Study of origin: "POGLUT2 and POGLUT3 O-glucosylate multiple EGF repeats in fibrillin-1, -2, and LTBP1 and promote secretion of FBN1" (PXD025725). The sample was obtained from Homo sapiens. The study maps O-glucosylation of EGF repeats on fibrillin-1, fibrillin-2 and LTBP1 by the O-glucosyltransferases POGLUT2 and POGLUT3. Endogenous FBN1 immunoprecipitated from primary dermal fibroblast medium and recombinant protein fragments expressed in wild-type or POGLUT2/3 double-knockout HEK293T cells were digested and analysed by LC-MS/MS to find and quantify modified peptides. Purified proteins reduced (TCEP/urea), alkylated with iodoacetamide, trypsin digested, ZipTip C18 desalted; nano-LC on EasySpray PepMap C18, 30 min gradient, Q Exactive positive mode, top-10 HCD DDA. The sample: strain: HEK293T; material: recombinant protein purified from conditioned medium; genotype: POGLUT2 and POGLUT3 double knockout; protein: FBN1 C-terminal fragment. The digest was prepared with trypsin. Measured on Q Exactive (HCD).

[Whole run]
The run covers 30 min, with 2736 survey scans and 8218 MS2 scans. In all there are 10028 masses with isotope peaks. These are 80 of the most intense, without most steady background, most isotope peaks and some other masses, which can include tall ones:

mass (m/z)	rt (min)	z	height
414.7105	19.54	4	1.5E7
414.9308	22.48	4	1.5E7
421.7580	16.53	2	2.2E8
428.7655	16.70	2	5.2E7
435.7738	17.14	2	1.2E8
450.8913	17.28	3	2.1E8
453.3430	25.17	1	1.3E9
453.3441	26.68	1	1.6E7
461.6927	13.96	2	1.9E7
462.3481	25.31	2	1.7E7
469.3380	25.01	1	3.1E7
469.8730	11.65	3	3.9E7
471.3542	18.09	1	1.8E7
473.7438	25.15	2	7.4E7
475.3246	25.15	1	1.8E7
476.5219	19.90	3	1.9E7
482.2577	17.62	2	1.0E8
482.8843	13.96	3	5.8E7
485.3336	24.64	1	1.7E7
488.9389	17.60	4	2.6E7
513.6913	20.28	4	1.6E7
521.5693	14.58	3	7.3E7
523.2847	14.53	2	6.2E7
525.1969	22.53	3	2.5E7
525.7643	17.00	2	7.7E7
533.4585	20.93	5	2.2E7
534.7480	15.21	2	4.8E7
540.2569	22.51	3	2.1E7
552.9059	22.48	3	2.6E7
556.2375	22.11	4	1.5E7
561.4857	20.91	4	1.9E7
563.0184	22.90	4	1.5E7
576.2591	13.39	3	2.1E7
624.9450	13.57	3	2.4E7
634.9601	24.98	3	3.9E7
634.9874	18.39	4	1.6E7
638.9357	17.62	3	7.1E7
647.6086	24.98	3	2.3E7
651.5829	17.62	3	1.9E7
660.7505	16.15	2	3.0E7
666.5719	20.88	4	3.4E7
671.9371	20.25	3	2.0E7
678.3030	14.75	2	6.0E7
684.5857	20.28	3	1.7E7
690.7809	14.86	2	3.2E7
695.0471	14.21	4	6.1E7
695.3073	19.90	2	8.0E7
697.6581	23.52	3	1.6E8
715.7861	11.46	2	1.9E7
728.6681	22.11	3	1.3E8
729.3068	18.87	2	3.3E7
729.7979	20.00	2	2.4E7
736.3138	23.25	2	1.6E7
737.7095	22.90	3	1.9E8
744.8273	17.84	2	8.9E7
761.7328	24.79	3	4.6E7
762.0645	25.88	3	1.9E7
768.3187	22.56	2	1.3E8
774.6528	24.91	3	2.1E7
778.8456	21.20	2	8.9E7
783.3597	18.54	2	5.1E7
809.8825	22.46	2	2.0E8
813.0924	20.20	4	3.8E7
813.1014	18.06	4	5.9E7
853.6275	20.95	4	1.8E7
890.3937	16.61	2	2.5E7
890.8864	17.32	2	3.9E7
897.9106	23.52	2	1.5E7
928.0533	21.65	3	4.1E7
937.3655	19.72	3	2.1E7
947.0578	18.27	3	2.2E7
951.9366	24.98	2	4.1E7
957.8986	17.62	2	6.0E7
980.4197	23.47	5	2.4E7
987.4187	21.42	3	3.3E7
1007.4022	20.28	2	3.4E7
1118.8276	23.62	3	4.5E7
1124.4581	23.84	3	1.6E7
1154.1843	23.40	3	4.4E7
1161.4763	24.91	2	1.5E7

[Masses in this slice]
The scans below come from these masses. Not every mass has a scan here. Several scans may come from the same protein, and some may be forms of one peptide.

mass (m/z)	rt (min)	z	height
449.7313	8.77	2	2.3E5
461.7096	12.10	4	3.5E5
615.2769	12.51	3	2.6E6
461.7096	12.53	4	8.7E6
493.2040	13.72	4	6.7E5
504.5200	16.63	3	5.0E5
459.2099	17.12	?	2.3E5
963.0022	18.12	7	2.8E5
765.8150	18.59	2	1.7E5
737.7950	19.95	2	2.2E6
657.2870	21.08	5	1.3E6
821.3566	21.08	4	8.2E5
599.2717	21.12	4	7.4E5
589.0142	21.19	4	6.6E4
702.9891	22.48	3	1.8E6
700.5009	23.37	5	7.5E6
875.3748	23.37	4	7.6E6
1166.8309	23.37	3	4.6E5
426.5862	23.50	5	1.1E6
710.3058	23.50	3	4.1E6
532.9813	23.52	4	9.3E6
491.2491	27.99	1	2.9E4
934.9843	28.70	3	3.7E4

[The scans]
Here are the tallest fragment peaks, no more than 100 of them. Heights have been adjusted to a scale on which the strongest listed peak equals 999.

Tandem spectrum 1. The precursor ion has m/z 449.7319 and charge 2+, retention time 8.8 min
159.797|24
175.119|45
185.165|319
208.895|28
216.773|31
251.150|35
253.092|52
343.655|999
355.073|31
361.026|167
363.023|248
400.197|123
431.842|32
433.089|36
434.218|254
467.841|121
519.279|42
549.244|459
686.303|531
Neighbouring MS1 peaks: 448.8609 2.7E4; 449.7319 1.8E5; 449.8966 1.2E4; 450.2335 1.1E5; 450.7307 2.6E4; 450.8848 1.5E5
Fragment annotation: y1 at 175.119, y3 at 434.218, y4 at 549.244, y5 at 686.303, y5++ at 343.655, y6++ at 400.197, a2 at 185.165, internal IH at 251.150, internal HD at 253.092
First choice: VIHDVC[+57.0215]R
Est. probability: 99%

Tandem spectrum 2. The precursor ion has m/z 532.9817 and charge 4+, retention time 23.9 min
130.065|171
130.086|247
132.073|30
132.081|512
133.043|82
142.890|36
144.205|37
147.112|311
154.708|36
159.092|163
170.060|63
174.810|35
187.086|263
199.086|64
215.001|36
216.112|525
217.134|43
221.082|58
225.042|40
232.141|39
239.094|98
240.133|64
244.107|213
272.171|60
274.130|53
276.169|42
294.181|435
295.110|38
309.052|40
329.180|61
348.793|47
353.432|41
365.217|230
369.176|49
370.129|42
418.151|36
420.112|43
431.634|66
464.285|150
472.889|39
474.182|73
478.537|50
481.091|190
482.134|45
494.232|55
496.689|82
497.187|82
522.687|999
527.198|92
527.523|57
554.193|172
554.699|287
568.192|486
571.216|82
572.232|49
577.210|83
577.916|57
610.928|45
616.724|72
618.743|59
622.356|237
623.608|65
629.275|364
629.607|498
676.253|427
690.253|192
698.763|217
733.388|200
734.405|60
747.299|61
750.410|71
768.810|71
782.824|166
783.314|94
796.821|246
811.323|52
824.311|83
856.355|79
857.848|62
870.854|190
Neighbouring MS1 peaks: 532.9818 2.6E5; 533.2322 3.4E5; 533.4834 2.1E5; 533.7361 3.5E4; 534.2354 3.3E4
Fragment annotation: y1 at 147.112, y2 at 294.181, y3 at 365.217, y4 at 464.285, y6 at 622.356, y7 at 750.410, y14+++ at 577.916, y16+++ at 629.275, b2 at 244.107, b7++ at 431.634, b9++ at 568.192, b10++ at 616.724, b11++ at 690.253, y1-NH3 at 130.086, y2-H2O at 276.169, y7-NH3 at 733.388, y14-NH3++ at 857.848, b14-H2O++ at 824.311, a2 at 216.112, internal GTVA at 329.180, immonium C(cam) at 133.043, immonium W at 159.092, y16+++ iso1 at 629.607
First choice: GWGPHC[+57.0215]EIC[+57.0215]PFQGTVAFK + a calcium ion in place of two protons (+37.947 Da) (site open)
Est. probability: 90%

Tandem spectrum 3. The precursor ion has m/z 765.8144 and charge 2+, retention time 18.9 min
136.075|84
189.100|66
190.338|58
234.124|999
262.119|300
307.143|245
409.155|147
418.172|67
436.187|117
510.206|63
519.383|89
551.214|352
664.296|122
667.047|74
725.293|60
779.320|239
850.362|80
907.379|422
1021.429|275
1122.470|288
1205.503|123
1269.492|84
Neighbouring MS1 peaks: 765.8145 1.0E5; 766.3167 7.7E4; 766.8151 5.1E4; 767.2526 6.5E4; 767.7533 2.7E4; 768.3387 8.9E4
Fragment annotation: y2 at 307.143, y3 at 436.187, y4 at 551.214, y5 at 664.296, y6 at 779.320, y7 at 850.362, y8 at 907.379, y9 at 1021.429, y10 at 1122.470, y11 at 1269.492, b2 at 262.119, b3 at 409.155, b4 at 510.206, y3-H2O at 418.172, y11-CH4SO at 1205.503, a2 at 234.124
First choice: [+57.0215]-GFM[+15.9949]TNGADIDEC[+57.0215]K
Est. probability: 75%

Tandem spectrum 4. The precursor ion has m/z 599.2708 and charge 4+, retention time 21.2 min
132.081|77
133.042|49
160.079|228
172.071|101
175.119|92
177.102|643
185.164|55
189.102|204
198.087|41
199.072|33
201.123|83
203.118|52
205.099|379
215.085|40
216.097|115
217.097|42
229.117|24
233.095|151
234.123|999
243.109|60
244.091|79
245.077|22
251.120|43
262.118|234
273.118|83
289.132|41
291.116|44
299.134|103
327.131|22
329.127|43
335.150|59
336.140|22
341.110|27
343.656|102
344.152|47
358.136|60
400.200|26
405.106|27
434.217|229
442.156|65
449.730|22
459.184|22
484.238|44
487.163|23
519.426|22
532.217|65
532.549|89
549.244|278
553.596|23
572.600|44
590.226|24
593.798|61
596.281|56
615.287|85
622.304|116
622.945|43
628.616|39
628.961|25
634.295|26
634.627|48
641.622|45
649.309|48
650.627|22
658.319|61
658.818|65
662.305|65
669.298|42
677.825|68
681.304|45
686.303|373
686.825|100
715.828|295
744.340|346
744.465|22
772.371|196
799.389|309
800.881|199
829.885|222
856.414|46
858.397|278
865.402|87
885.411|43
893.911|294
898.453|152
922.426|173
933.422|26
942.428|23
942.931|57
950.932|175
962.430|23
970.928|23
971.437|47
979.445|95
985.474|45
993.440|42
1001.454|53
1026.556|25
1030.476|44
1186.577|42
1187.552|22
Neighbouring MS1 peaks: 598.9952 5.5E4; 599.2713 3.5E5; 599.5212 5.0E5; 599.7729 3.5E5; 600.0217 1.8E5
Fragment annotation: y1 at 175.119, y2 at 335.150, y3 at 434.217, y4 at 549.244, y5 at 686.303, y5++ at 343.656, y6 at 799.389, y6++ at 400.200, y7 at 898.453, y7++ at 449.730, y8 at 1026.556, y9 at 1186.577, y9++ at 593.798, y10++ at 658.319, y11++ at 715.828, y12++ at 772.371, y13++ at 829.885, y13+++ at 553.596, y14++ at 865.402, y15++ at 893.911, y15+++ at 596.281, y16++ at 950.932, y16+++ at 634.295, y17++ at 1001.454, b2 at 262.118, b18++ at 1030.476, y4-NH3 at 532.217, y10-H2O++ at 649.309, y15-NH3++ at 885.411, y16-NH3++ at 942.428, a2 at 234.123, internal NG at 172.071, internal TN-H2O at 198.087, internal DI-CO at 201.123, internal MT-CO at 205.099, internal MT-H2O at 215.085, internal TN at 216.097, internal DI at 229.117, internal MT at 233.095, internal NGA at 243.109, internal GAD at 244.091, internal DE at 245.077, internal TNG at 273.118, internal C[+57.0215]K at 289.132, internal NGAD at 358.136, internal DEC[+57.0215] at 405.106, immonium C(cam) at 133.042, y16+++ iso1 at 634.627, y10++ iso1 at 658.818
First choice: [+57.0215]-GFMTNGADIDEC[+57.0215]KVIHDVC[+57.0215]R
Est. probability: 30%
Other contenders: GFM[+57.0215]TNGADIDEC[+57.0215]KVIHDVC[+57.0215]R [10%]; GFMTNGADIDE[+57.0215]C[+57.0215]KVIHDVC[+57.0215]R [5%]

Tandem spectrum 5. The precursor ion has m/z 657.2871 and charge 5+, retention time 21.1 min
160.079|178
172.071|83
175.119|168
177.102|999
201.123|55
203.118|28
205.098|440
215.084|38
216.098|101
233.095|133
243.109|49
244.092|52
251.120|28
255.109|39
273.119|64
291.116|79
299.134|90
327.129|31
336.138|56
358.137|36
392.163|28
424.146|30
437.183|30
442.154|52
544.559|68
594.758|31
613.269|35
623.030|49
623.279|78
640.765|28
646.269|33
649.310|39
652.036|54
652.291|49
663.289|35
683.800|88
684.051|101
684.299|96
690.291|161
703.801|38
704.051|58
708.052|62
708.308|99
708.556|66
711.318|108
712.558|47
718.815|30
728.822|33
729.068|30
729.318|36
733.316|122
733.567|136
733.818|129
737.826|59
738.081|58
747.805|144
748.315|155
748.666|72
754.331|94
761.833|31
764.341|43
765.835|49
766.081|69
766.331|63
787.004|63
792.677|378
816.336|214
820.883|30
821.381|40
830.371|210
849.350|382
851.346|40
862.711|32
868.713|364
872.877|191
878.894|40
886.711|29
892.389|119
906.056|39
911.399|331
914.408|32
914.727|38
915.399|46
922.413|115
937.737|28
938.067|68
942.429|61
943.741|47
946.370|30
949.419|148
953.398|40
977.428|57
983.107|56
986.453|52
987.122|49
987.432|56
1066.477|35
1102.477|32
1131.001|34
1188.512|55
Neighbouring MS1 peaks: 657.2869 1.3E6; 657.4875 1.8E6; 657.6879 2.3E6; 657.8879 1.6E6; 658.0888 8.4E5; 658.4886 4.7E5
Fragment annotation: y1 at 175.119, y5 at 663.289, y7 at 849.350, y10++ at 640.765, y11++ at 690.291, y12++ at 747.805, y13++ at 816.336, y13+++ at 544.559, y14++ at 872.877, y15++ at 922.413, y16++ at 986.453, y17++ at 1066.477, y17+++ at 711.318, y18++ at 1131.001, y18+++ at 754.331, y19++ at 1188.512, y19+++ at 792.677, y20+++ at 830.371, y21+++ at 868.713, y22+++ at 892.389, y23+++ at 911.399, y24+++ at 949.419, y25+++ at 983.107, b2 at 205.098, b3 at 336.138, b4 at 437.183, y2-NH3 at 273.119, y5-NH3 at 646.269, y8-H2O at 946.370, y9-H2O at 1102.477, a2 at 177.102, internal NG at 172.071, internal MT-H2O at 215.084, internal TN at 216.098, internal MT at 233.095, internal NGA at 243.109, internal GAD at 244.092, internal NGAD at 358.137
First choice: GFMTNGADIDEC[+57.0215]KVIHDVC[+57.0215]RN[+0.9840]GEC[+57.0215]VNDR
Est. probability: 98%

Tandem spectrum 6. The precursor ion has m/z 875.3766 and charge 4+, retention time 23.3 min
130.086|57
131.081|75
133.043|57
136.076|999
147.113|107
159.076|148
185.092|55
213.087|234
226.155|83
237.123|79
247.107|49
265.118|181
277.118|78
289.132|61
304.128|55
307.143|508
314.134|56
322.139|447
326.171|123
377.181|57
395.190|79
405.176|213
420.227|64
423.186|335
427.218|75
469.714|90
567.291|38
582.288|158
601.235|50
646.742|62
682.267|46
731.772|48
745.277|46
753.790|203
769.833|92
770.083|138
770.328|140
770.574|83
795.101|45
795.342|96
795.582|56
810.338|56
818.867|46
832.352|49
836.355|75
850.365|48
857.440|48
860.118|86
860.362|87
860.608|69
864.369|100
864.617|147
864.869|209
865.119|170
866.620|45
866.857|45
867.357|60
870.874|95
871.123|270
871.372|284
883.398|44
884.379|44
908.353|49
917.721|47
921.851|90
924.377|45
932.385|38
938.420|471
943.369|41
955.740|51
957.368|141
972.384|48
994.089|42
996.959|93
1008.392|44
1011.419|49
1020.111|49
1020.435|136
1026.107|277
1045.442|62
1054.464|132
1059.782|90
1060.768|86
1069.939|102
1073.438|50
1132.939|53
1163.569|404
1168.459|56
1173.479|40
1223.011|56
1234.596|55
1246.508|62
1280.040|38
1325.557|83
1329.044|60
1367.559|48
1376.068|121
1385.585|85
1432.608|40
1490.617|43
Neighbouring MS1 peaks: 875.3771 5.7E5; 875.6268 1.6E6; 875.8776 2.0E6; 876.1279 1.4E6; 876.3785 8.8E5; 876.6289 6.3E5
Fragment annotation: y1 at 147.113, y2 at 307.143, y3 at 420.227, y4 at 567.291, y7 at 938.420, y7++ at 469.714, y9 at 1163.569, y9++ at 582.288, y10 at 1234.596, y13++ at 818.867, y14++ at 883.398, y16++ at 996.959, y17++ at 1073.438, y20++ at 1246.508, y22++ at 1325.557, y23++ at 1376.068, y23+++ at 917.721, y24++ at 1432.608, y26+++ at 1026.107, y27+++ at 1059.782, b2 at 159.076, b3 at 322.139, b4 at 423.186, y1-NH3 at 130.086, y2-H2O at 289.132, y23-NH3++ at 1367.559, b3-H2O at 304.128, b4-H2O at 405.176, a2 at 131.081, a4 at 395.190, precursor-H2O++++ at 870.874, precursor-NH3++++ at 871.123, internal PD-CO at 185.092, internal PD at 213.087, internal PK at 226.155, internal YT-CO at 237.123, internal YT-H2O at 247.107, internal YT at 265.118, internal TPD at 314.134, internal PDI at 326.171, internal TPDI at 427.218, immonium C(cam) at 133.043, immonium Y at 136.076, precursor-NH3++++ iso1 at 871.372
First choice: TGYTPDITGTSC[+57.0215]VDLNEC[+57.0215]NQAPKPC[+57.0215]NFIC[+57.0215]K and a potassium ion in place of a proton (+37.956 Da), position not fixed by the fragments
Est. probability: 90%

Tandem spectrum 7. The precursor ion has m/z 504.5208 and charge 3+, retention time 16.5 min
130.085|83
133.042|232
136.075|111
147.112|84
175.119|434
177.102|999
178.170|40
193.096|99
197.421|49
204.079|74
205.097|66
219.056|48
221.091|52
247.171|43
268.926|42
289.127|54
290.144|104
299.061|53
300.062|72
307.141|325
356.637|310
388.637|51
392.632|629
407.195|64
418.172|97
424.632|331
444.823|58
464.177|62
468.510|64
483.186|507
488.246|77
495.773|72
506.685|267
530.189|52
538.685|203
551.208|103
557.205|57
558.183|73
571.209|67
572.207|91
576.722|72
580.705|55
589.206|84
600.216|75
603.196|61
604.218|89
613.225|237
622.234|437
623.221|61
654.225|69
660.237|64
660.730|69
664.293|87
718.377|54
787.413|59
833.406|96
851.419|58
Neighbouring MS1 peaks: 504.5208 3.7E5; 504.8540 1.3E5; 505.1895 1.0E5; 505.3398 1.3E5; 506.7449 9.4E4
Fragment annotation: y1 at 147.112, y2 at 307.141, y4 at 551.208, y5 at 664.293, y9++ at 530.189, y10++ at 580.705, y11++ at 654.225, b2 at 205.097, y1-NH3 at 130.085, y3-H2O at 418.172, y10-NH3++ at 572.207, a2 at 177.102, precursor-CH4SO+++ at 483.186, immonium C(cam) at 133.042
First choice: GFM[+15.9949]TNGADIDEC[+57.0215]K with a calcium ion in place of two protons (+37.947 Da) (unlocalised)
Est. probability: 90%

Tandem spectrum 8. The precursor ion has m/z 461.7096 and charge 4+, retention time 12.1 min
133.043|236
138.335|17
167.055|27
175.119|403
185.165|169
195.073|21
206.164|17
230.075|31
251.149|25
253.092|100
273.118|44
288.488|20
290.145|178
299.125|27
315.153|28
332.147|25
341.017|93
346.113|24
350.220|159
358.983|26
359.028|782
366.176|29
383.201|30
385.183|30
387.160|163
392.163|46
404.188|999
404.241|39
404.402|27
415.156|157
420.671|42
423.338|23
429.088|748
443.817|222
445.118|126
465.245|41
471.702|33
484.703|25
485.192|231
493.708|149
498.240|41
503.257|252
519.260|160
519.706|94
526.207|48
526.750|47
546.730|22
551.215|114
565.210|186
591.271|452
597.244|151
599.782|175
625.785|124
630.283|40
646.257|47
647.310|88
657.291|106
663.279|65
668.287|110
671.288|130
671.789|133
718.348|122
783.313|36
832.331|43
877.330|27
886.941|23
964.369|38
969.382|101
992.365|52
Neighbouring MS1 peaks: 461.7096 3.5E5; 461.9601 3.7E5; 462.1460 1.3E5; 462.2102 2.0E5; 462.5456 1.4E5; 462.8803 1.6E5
Fragment annotation: y1 at 175.119, y2 at 290.145, y3 at 404.188, y4 at 503.257, y5++ at 332.147, y8 at 964.369, b3 at 350.220, b4 at 465.245, b8++ at 498.240, b9++ at 526.750, b10++ at 591.271, b11++ at 671.288, y2-NH3 at 273.118, y3-NH3 at 387.160, y5-NH3 at 646.257, y7-NH3 at 832.331, a2 at 185.165, internal IHD at 366.176, immonium C(cam) at 133.043, b11++ iso1 at 671.789
First choice: VIHDVC[+57.0215]RN[+0.9840]GEC[+57.0215]VNDR
Est. probability: 98%

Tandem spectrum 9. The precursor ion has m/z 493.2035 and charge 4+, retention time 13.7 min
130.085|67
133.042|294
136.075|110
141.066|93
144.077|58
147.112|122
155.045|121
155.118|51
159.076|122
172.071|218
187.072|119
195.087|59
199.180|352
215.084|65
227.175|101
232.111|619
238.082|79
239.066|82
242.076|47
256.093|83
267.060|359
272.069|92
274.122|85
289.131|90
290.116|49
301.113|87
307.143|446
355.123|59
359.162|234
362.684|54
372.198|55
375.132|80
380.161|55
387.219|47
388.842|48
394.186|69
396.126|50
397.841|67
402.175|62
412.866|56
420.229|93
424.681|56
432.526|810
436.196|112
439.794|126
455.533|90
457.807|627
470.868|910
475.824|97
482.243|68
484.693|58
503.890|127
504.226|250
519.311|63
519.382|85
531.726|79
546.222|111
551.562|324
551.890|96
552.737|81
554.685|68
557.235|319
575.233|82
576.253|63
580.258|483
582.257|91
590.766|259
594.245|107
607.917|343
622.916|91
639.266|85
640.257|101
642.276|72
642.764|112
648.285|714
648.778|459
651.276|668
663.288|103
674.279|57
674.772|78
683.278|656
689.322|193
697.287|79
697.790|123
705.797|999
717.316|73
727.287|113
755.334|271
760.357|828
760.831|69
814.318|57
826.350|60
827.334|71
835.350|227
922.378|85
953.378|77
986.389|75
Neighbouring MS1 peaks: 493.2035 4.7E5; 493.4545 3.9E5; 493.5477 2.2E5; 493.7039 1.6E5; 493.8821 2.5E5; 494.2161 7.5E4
Fragment annotation: y1 at 147.112, y2 at 307.143, y3 at 420.229, y4 at 580.258, y5 at 717.316, y5++ at 359.162, y9++ at 590.766, y9+++ at 394.186, y10++ at 648.285, y10+++ at 432.526, y11++ at 705.797, y11+++ at 470.868, y12++ at 755.334, y12+++ at 503.890, y13++ at 835.350, y13+++ at 557.235, b2 at 172.071, b3 at 301.113, y1-NH3 at 130.085, y2-H2O at 289.131, y2-NH3 at 290.116, y9-NH3++ at 582.257, y11-NH3++ at 697.287, y13-H2O++ at 826.350, b2-NH3 at 155.045, a2 at 144.077, internal GE-CO at 159.076, internal GE at 187.072, internal C[+57.0215]I at 274.122, internal C[+57.0215]VN[+0.9840] at 375.132, immonium C(cam) at 133.042, immonium Y at 136.075, y11-NH3++ iso1 at 697.790
First choice: NGEC[+57.0215]VN[+0.9840]DRGSYHC[+57.0215]IC[+57.0215]K
Est. probability: 98%

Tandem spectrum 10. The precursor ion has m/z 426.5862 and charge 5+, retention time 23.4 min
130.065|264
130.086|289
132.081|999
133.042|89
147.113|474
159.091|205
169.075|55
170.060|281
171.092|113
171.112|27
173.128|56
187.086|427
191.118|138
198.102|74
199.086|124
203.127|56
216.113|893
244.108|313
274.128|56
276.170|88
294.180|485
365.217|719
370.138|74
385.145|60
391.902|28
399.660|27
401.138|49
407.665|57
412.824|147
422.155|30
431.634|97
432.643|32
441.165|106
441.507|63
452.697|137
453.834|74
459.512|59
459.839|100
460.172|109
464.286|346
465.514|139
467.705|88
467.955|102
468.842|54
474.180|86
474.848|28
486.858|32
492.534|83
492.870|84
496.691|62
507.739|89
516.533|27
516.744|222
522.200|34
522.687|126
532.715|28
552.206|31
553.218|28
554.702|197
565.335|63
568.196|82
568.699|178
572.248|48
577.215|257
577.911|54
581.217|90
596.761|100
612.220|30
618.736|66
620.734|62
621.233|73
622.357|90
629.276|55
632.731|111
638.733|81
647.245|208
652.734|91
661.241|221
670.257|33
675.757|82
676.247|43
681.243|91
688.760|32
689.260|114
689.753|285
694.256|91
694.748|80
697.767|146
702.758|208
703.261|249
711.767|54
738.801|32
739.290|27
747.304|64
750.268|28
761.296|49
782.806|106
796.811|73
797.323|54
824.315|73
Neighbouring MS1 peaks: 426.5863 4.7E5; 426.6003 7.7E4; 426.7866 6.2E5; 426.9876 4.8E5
The same neutral mass as scan 2, at another charge and at about the same time. The peaks in common include scan 2's b9++, y1, y2, y3, y4, y6, y14+++ and y16+++.
Fragment annotation: y1 at 147.113, y2 at 294.180, y3 at 365.217, y4 at 464.286, y5 at 565.335, y6 at 622.357, y14+++ at 577.911, y16+++ at 629.276, b2 at 244.108, b7++ at 431.634, b9++ at 568.196, y1-NH3 at 130.086, y2-H2O at 276.170, b11-H2O++ at 681.243, b14-H2O++ at 824.315, a2 at 216.113, immonium C(cam) at 133.042, immonium W at 159.091
First choice: GWGPHC[+57.0215]EIC[+57.0215]PFQGTVAFK + a calcium ion in place of two protons (+37.947 Da) (site open)
Est. probability: 90%

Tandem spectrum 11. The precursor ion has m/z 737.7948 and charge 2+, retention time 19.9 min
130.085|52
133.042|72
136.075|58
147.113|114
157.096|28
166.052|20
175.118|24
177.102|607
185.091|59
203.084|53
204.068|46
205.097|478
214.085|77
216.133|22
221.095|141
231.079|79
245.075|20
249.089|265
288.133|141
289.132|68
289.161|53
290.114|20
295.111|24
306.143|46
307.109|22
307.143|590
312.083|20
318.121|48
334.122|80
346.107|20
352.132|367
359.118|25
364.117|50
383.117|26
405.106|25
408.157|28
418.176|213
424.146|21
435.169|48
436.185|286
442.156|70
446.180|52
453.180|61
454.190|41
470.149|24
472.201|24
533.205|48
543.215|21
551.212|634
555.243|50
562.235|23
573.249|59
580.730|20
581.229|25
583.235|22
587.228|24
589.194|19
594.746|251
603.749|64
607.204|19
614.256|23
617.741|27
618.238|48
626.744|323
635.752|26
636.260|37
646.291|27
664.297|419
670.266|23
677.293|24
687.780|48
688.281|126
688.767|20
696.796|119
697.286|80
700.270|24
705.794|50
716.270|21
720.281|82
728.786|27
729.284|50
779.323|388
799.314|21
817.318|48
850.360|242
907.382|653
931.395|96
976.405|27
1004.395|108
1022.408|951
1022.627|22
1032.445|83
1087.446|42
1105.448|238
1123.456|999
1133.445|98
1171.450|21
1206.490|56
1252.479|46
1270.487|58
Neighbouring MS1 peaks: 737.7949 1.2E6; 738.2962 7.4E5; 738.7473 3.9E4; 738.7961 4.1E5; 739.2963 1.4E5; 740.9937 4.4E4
Relative to scan 7, the neutral mass is about 36.97 Da lighter. The peaks in common include that scan's b2, y1, y2, y4 and y5. Moved by the same mass, divided by the ion's charge: scan 7's y10++ to 562.235, y11++ to 635.752.
Fragment annotation: y1 at 147.113, y2 at 307.143, y3 at 436.185, y4 at 551.212, y5 at 664.297, y6 at 779.323, y7 at 850.360, y8 at 907.382, y8++ at 454.190, y9 at 1022.408, y10 at 1123.456, y10++ at 562.235, y11 at 1270.487, y11++ at 635.752, b2 at 205.097, b3 at 352.132, b4 at 453.180, y1-NH3 at 130.085, y2-H2O at 289.132, y2-NH3 at 290.114, y3-H2O at 418.176, y4-H2O at 533.205, y5-H2O at 646.291, y9-H2O at 1004.395, y10-H2O at 1105.448, y11-CH4SO at 1206.490, y11-H2O at 1252.479, y11-CH4SO++ at 603.749, y11-H2O++ at 626.744, b3-CH4SO at 288.133, b3-H2O at 334.122, b4-H2O at 435.169, a2 at 177.102, precursor-CH4SO++ at 705.794, precursor-H2O++ at 728.786, precursor-NH3++ at 729.284, internal M[+15.9949]T-CO at 221.095, internal M[+15.9949]T-H2O at 231.079, internal DE at 245.075, internal M[+15.9949]T at 249.089, internal FM[+15.9949] at 295.111, internal M[+15.9949]TN[+0.9840]-H2O at 346.107, internal N[+0.9840]GAD at 359.118, internal M[+15.9949]TN[+0.9840] at 364.117, internal DEC[+57.0215] at 405.106, immonium C(cam) at 133.042
First choice: GFM[+15.9949]TN[+0.9840]GADIDEC[+57.0215]K
Est. probability: 99%

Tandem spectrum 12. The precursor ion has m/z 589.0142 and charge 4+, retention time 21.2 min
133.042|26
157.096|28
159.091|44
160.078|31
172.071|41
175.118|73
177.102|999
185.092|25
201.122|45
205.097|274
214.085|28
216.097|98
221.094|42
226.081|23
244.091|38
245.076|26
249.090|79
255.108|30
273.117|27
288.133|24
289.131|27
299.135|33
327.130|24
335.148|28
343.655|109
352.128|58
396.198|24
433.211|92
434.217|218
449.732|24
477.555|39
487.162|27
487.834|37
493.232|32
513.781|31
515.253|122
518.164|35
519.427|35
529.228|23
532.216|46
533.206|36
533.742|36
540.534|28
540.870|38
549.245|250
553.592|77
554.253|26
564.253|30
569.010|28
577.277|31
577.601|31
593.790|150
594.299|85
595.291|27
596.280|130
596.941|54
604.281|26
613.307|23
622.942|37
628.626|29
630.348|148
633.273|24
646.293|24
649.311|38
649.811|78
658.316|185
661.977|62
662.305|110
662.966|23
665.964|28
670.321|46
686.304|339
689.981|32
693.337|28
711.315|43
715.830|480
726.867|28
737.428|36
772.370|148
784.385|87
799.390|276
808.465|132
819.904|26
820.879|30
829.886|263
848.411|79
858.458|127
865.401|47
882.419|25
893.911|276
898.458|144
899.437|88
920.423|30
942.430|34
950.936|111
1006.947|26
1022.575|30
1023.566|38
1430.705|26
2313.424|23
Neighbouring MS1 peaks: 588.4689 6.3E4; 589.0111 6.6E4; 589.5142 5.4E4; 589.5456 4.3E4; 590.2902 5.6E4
Compared with scan 1, this peptide measures about 1454.58 Da heavier. The peaks in common include that scan's y1, y3, y4, y5 and y5++.
Fragment annotation: y1 at 175.118, y2 at 335.148, y3 at 434.217, y4 at 549.245, y5 at 686.304, y5++ at 343.655, y6 at 799.390, y7 at 898.458, y7++ at 449.732, y8++ at 513.781, y9++ at 593.790, y9+++ at 396.198, y10++ at 658.316, y11++ at 715.830, y11+++ at 477.555, y12++ at 772.370, y12+++ at 515.253, y13++ at 829.886, y13+++ at 553.592, y14++ at 865.401, y14+++ at 577.277, y15++ at 893.911, y15+++ at 596.280, y16++ at 950.936, b2 at 205.097, b3 at 352.128, y4-NH3 at 532.216, y10-H2O++ at 649.311, y10-NH3++ at 649.811, y13-H2O++ at 820.879, y16-NH3++ at 942.430, b3-CH4SO at 288.133, a2 at 177.102, internal NG at 172.071, internal TN at 216.097, internal M[+15.9949]T-CO at 221.094, internal GAD at 244.091, internal DE at 245.076, internal M[+15.9949]T at 249.090, internal TNG-H2O at 255.108, internal TNG at 273.117, internal C[+57.0215]K at 289.131, internal DEC[+57.0215]K at 533.206, immonium C(cam) at 133.042
First choice: GFM[+15.9949]TNGADIDEC[+57.0215]KVIHDVC[+57.0215]R
Est. probability: 99%

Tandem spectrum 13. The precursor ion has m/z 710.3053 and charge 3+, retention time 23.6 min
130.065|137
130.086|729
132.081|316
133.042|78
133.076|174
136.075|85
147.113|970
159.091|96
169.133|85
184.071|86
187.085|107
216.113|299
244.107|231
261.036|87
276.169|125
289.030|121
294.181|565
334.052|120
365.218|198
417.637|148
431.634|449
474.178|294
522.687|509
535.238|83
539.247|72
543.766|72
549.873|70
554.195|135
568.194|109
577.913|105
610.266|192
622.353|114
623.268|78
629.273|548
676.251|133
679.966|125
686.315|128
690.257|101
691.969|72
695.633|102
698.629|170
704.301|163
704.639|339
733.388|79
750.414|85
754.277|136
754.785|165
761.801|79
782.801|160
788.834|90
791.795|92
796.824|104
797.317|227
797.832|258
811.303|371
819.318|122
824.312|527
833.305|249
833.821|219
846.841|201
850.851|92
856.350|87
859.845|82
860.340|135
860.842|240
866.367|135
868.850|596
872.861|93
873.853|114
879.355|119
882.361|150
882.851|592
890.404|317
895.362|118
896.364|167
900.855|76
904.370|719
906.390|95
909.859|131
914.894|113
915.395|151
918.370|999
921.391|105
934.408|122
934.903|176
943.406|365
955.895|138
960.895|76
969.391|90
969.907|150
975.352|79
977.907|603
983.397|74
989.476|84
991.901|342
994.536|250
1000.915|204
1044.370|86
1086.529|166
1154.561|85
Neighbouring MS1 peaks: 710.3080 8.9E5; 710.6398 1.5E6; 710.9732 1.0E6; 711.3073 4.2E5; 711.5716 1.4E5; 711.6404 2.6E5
The same neutral mass as scan 10, in a different charge state and at about the same time. The peaks in common include that scan's b2, b7++, b9++, y1, y2, y3, y6 and y16+++.
Fragment annotation: y1 at 147.113, y2 at 294.181, y3 at 365.218, y6 at 622.353, y7 at 750.414, y9 at 994.536, y10 at 1154.561, y13++ at 797.832, y14++ at 866.367, y15++ at 914.894, y15+++ at 610.266, y16++ at 943.406, y16+++ at 629.273, b2 at 244.107, b5 at 535.238, b7++ at 431.634, b8 at 975.352, b9++ at 568.194, b11++ at 690.257, b12++ at 754.277, b13++ at 782.801, b14++ at 833.305, b15++ at 882.851, b16++ at 918.370, b17++ at 991.901, y1-NH3 at 130.086, y2-H2O at 276.169, y7-NH3 at 733.388, y13-H2O++ at 788.834, y15-NH3++ at 906.390, y16-H2O++ at 934.408, y16-NH3++ at 934.903, b14-H2O++ at 824.312, b15-H2O++ at 873.853, b16-NH3++ at 909.859, b17-NH3++ at 983.397, a2 at 216.113, precursor-H2O+++ at 704.301, precursor-NH3+++ at 704.639, immonium C(cam) at 133.042, immonium W at 159.091, b12++ iso1 at 754.785, y15++ iso1 at 915.395
First choice: GWGPHC[+57.0215]EIC[+57.0215]PFQGTVAFK, carrying a calcium ion in place of two protons (+37.947 Da) at an undetermined site
Est. probability: 90%

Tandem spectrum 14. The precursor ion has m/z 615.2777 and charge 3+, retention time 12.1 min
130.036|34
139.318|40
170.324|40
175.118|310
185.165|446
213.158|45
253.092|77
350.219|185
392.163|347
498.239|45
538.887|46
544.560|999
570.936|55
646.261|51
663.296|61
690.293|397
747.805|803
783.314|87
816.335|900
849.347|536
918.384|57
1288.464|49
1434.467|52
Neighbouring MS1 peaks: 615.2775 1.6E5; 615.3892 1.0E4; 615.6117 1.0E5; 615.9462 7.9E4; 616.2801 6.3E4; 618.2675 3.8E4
The same neutral mass as scan 8, in a different charge state and at about the same time. The peaks in common include scan 8's b3, b8++ and y1.
Fragment annotation: y1 at 175.118, y7 at 849.347, y11++ at 690.293, y12++ at 747.805, y13++ at 816.335, y13+++ at 544.560, b2 at 213.158, b3 at 350.219, b8++ at 498.239, y5-NH3 at 646.261, a2 at 185.165, internal HD at 253.092
First choice: VIHDVC[+57.0215]RN[+0.9840]GEC[+57.0215]VNDR
Est. probability: 90%

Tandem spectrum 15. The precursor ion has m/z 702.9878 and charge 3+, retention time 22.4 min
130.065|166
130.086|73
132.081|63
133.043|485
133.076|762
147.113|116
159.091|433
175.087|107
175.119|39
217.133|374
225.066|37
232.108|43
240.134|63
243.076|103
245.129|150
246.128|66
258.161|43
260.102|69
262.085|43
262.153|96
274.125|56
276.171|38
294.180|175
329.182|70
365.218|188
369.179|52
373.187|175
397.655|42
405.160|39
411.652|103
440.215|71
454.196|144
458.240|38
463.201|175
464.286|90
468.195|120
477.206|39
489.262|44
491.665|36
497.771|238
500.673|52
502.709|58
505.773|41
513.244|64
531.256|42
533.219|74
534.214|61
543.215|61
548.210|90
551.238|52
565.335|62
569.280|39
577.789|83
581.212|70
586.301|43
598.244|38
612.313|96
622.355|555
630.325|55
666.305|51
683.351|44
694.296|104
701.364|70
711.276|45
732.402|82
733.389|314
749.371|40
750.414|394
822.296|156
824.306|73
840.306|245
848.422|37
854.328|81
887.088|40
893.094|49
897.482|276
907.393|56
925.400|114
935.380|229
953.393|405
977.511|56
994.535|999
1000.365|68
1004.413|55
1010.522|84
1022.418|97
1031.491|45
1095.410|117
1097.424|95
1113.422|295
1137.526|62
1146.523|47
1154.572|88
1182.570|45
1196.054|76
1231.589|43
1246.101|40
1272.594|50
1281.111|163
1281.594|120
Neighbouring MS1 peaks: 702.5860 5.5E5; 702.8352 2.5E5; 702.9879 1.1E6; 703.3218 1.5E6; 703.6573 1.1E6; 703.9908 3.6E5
Compared with scan 13, this peptide measures about 21.95 Da lighter. The peaks in common include that scan's y1, y2, y3, y6, y7, y9 and y10. Shifted by that mass, divided by the ion's charge: that scan's b8 to 953.393, b16++ to 907.393.
Fragment annotation: y1 at 147.113, y2 at 294.180, y3 at 365.218, y4 at 464.286, y5 at 565.335, y6 at 622.355, y7 at 750.414, y8 at 897.482, y9 at 994.535, y9++ at 497.771, y10 at 1154.572, y10++ at 577.789, b2 at 260.102, b5 at 551.238, b7 at 840.306, b8 at 953.393, b9 at 1113.422, b16++ at 907.393, y1-NH3 at 130.086, y2-H2O at 276.171, y7-H2O at 732.402, y7-NH3 at 733.389, y9-NH3 at 977.511, y9-NH3++ at 489.262, b7-H2O at 822.296, b7-H2O++ at 411.652, b8-H2O at 935.380, b8-H2O++ at 468.195, b9-H2O at 1095.410, b9-H2O++ at 548.210, a2 at 232.108, a8 at 925.400, internal PF-CO at 217.133, internal PF at 245.129, internal GTVA at 329.182, internal PFQ at 373.187, internal C[+57.0215]PF at 405.160, internal PFQGT at 531.256, internal C[+57.0215]PFQ at 533.219, internal PFQGTV at 630.325, immonium C(cam) at 133.043, immonium W at 159.091
First choice: GW[+15.9949]GPHC[+57.0215]EIC[+57.0215]PFQGTVAFK
Est. probability: 70%

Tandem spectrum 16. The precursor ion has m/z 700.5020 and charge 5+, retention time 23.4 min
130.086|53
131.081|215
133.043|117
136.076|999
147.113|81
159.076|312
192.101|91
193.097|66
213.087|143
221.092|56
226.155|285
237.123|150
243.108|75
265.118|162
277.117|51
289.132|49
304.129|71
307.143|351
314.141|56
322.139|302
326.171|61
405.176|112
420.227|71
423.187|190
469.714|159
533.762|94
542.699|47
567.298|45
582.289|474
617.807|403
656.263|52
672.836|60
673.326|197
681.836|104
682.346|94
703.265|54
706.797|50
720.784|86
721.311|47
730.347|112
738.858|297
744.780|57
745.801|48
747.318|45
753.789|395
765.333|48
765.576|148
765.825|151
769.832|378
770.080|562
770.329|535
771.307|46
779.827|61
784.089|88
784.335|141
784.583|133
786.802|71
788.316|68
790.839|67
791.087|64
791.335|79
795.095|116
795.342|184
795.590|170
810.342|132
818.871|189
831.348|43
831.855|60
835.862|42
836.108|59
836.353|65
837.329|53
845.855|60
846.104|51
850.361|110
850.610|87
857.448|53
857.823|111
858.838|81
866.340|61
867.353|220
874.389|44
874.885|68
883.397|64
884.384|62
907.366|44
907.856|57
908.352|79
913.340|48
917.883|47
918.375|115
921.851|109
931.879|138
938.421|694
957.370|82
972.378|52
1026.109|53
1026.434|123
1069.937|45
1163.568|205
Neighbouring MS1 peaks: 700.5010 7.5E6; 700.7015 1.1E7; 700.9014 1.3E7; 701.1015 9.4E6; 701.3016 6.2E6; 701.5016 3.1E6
Same neutral mass as scan 6, in a different charge state and at about the same time. Recurring here: that scan's y4, y7, y7++, y9, y9++, y13++, y14++ and y26+++.
Fragment annotation: y1 at 147.113, y2 at 307.143, y3 at 420.227, y4 at 567.298, y7 at 938.421, y7++ at 469.714, y8++ at 533.762, y9 at 1163.568, y9++ at 582.289, y10++ at 617.807, y11++ at 681.836, y12++ at 738.858, y13++ at 818.871, y14++ at 883.397, y20+++ at 831.348, y26+++ at 1026.109, b2 at 159.076, b3 at 322.139, b4 at 423.187, y1-NH3 at 130.086, y2-H2O at 289.132, y11-NH3++ at 673.326, y14-H2O++ at 874.389, y14-NH3++ at 874.885, b3-H2O at 304.129, b4-H2O at 405.176, b7-H2O at 730.347, a2 at 131.081, internal GY-CO at 193.097, internal PD at 213.087, internal GY at 221.092, internal PK at 226.155, internal YT-CO at 237.123, internal NQ at 243.108, internal YT at 265.118, internal PDI at 326.171, immonium C(cam) at 133.043, immonium Y at 136.076, y26+++ iso1 at 1026.434
First choice: TGYTPDITGTSC[+57.0215]VDLNEC[+57.0215]NQAPKPC[+57.0215]NFIC[+57.0215]K and a potassium ion in place of a proton (+37.956 Da), position not fixed by the fragments
Est. probability: 90%

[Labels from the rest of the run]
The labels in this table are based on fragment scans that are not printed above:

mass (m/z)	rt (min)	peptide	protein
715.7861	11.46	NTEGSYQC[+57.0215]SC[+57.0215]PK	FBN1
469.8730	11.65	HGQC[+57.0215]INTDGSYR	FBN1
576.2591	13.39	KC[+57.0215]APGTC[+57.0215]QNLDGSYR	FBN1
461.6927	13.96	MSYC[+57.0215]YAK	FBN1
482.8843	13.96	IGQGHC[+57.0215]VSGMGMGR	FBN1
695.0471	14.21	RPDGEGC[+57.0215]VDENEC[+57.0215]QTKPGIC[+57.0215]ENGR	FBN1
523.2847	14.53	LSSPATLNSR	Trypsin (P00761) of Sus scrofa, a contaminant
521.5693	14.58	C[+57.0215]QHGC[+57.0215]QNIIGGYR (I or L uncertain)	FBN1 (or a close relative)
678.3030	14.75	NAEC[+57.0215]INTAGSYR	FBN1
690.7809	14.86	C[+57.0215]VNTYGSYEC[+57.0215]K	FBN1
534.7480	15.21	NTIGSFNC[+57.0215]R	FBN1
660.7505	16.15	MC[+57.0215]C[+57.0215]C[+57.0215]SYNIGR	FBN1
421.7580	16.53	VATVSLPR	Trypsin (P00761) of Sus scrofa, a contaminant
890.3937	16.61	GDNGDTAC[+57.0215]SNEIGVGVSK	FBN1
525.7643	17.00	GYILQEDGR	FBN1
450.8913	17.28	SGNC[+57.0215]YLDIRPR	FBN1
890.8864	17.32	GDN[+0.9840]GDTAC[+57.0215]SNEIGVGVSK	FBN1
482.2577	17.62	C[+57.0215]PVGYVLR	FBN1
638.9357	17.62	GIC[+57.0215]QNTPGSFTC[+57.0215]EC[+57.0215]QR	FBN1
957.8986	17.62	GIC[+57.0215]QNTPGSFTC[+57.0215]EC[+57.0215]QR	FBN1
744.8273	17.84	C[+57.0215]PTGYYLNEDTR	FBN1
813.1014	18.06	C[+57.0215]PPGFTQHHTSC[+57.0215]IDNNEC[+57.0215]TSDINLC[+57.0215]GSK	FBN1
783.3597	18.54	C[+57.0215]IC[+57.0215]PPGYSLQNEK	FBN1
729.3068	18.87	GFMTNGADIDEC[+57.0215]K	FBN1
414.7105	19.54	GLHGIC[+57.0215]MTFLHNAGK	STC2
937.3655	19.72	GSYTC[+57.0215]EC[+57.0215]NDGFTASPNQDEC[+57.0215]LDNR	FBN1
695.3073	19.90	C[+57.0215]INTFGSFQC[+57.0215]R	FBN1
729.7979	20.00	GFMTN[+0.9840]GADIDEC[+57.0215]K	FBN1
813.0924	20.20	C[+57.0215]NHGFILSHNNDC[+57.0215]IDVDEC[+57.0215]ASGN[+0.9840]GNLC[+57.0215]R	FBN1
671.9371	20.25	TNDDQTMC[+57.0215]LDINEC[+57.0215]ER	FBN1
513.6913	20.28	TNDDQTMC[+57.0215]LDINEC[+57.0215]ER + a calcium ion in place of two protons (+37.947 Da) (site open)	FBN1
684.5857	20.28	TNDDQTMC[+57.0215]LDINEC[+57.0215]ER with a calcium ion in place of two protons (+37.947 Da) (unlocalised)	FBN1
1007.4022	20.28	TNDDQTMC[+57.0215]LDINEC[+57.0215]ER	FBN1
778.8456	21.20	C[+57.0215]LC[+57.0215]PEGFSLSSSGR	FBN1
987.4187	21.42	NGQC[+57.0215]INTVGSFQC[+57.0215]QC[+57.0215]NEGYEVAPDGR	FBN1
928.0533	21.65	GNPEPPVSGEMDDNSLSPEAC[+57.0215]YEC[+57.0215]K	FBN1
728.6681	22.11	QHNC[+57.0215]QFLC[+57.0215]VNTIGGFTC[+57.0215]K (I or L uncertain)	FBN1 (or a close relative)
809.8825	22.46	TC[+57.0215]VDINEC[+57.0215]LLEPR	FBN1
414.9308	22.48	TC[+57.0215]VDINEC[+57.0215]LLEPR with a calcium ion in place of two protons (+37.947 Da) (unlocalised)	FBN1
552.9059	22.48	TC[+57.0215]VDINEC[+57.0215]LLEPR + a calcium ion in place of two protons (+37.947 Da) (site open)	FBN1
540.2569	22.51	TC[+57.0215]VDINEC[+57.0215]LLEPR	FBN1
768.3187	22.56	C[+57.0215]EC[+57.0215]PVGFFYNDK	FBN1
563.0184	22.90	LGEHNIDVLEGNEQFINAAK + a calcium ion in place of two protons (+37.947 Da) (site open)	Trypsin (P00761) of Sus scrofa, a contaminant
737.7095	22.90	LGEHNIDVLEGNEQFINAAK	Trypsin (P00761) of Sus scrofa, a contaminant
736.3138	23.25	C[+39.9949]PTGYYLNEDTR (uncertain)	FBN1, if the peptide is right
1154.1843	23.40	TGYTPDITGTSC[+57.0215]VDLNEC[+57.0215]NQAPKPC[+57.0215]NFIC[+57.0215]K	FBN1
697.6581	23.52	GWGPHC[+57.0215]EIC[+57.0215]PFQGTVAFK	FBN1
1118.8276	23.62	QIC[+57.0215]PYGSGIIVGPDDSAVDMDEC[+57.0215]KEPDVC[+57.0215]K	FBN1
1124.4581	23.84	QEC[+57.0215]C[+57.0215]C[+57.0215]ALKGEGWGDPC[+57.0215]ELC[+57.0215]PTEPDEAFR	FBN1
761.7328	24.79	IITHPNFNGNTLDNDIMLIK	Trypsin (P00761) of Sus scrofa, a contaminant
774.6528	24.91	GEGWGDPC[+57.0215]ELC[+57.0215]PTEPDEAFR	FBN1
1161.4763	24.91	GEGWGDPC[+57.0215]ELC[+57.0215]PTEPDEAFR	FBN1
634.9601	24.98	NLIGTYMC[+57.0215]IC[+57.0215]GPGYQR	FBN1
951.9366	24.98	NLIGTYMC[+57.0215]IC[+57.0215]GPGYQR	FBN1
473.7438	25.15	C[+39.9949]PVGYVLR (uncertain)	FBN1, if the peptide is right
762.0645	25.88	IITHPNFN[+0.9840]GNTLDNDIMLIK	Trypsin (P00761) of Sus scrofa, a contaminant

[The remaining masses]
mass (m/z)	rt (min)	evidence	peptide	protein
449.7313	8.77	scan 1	VIHDVC[+57.0215]R	FBN1
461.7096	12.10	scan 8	VIHDVC[+57.0215]RN[+0.9840]GEC[+57.0215]VNDR	FBN1
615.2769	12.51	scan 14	VIHDVC[+57.0215]RN[+0.9840]GEC[+57.0215]VNDR	FBN1
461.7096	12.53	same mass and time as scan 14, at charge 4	VIHDVC[+57.0215]RN[+0.9840]GEC[+57.0215]VNDR	FBN1
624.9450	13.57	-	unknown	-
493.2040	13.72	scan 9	NGEC[+57.0215]VN[+0.9840]DRGSYHC[+57.0215]IC[+57.0215]K	FBN1
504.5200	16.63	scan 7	GFM[+15.9949]TNGADIDEC[+57.0215]K with a calcium ion in place of two protons (+37.947 Da); the site is not settled	FBN1
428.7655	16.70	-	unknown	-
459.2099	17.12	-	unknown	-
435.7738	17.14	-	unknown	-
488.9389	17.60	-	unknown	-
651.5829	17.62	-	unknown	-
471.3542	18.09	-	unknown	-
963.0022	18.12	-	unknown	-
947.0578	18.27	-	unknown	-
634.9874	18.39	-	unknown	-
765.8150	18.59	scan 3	[+57.0215]-GFM[+15.9949]TNGADIDEC[+57.0215]K (uncertain)	FBN1, if the peptide is right
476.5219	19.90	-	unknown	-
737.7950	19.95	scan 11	GFM[+15.9949]TN[+0.9840]GADIDEC[+57.0215]K	FBN1
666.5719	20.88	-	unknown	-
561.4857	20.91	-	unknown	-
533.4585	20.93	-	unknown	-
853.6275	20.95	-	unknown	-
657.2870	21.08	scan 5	GFMTNGADIDEC[+57.0215]KVIHDVC[+57.0215]RN[+0.9840]GEC[+57.0215]VNDR	FBN1
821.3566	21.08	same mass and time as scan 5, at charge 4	GFMTNGADIDEC[+57.0215]KVIHDVC[+57.0215]RN[+0.9840]GEC[+57.0215]VNDR	FBN1
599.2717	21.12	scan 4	[+57.0215]-GFMTNGADIDEC[+57.0215]KVIHDVC[+57.0215]R (only a guess)	FBN1, if the peptide is right
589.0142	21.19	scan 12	GFM[+15.9949]TNGADIDEC[+57.0215]KVIHDVC[+57.0215]R	FBN1
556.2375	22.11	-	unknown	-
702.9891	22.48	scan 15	GW[+15.9949]GPHC[+57.0215]EIC[+57.0215]PFQGTVAFK (uncertain)	FBN1, if the peptide is right
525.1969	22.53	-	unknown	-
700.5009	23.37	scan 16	TGYTPDITGTSC[+57.0215]VDLNEC[+57.0215]NQAPKPC[+57.0215]NFIC[+57.0215]K, carrying a potassium ion in place of a proton (+37.956 Da) at an undetermined site	FBN1
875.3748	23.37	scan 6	TGYTPDITGTSC[+57.0215]VDLNEC[+57.0215]NQAPKPC[+57.0215]NFIC[+57.0215]K and a potassium ion in place of a proton (+37.956 Da), position not fixed by the fragments	FBN1
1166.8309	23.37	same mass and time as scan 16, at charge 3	TGYTPDITGTSC[+57.0215]VDLNEC[+57.0215]NQAPKPC[+57.0215]NFIC[+57.0215]K with a potassium ion in place of a proton (+37.956 Da); the site is not settled	FBN1
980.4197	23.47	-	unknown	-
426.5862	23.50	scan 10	GWGPHC[+57.0215]EIC[+57.0215]PFQGTVAFK, carrying a calcium ion in place of two protons (+37.947 Da) at an undetermined site	FBN1
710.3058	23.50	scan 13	GWGPHC[+57.0215]EIC[+57.0215]PFQGTVAFK, carrying a calcium ion in place of two protons (+37.947 Da) at an undetermined site	FBN1
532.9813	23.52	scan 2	GWGPHC[+57.0215]EIC[+57.0215]PFQGTVAFK, carrying a calcium ion in place of two protons (+37.947 Da) at an undetermined site	FBN1
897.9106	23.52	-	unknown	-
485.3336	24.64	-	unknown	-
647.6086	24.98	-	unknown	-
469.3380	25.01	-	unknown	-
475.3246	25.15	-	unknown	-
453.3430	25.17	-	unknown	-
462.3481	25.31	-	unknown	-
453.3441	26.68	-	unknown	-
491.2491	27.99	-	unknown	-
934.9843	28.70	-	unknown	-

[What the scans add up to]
- Scans 1, 2, 5, 6, 7, 8, 9, 10, 11, 12, 13, 14 and 16: 8 peptides of Fibrillin-1 (FBN1, P35555). These scans cover residues 2370-2387 and 2395-2460 of its 2871 residues. Scans 3, 4 and 15 may belong here too.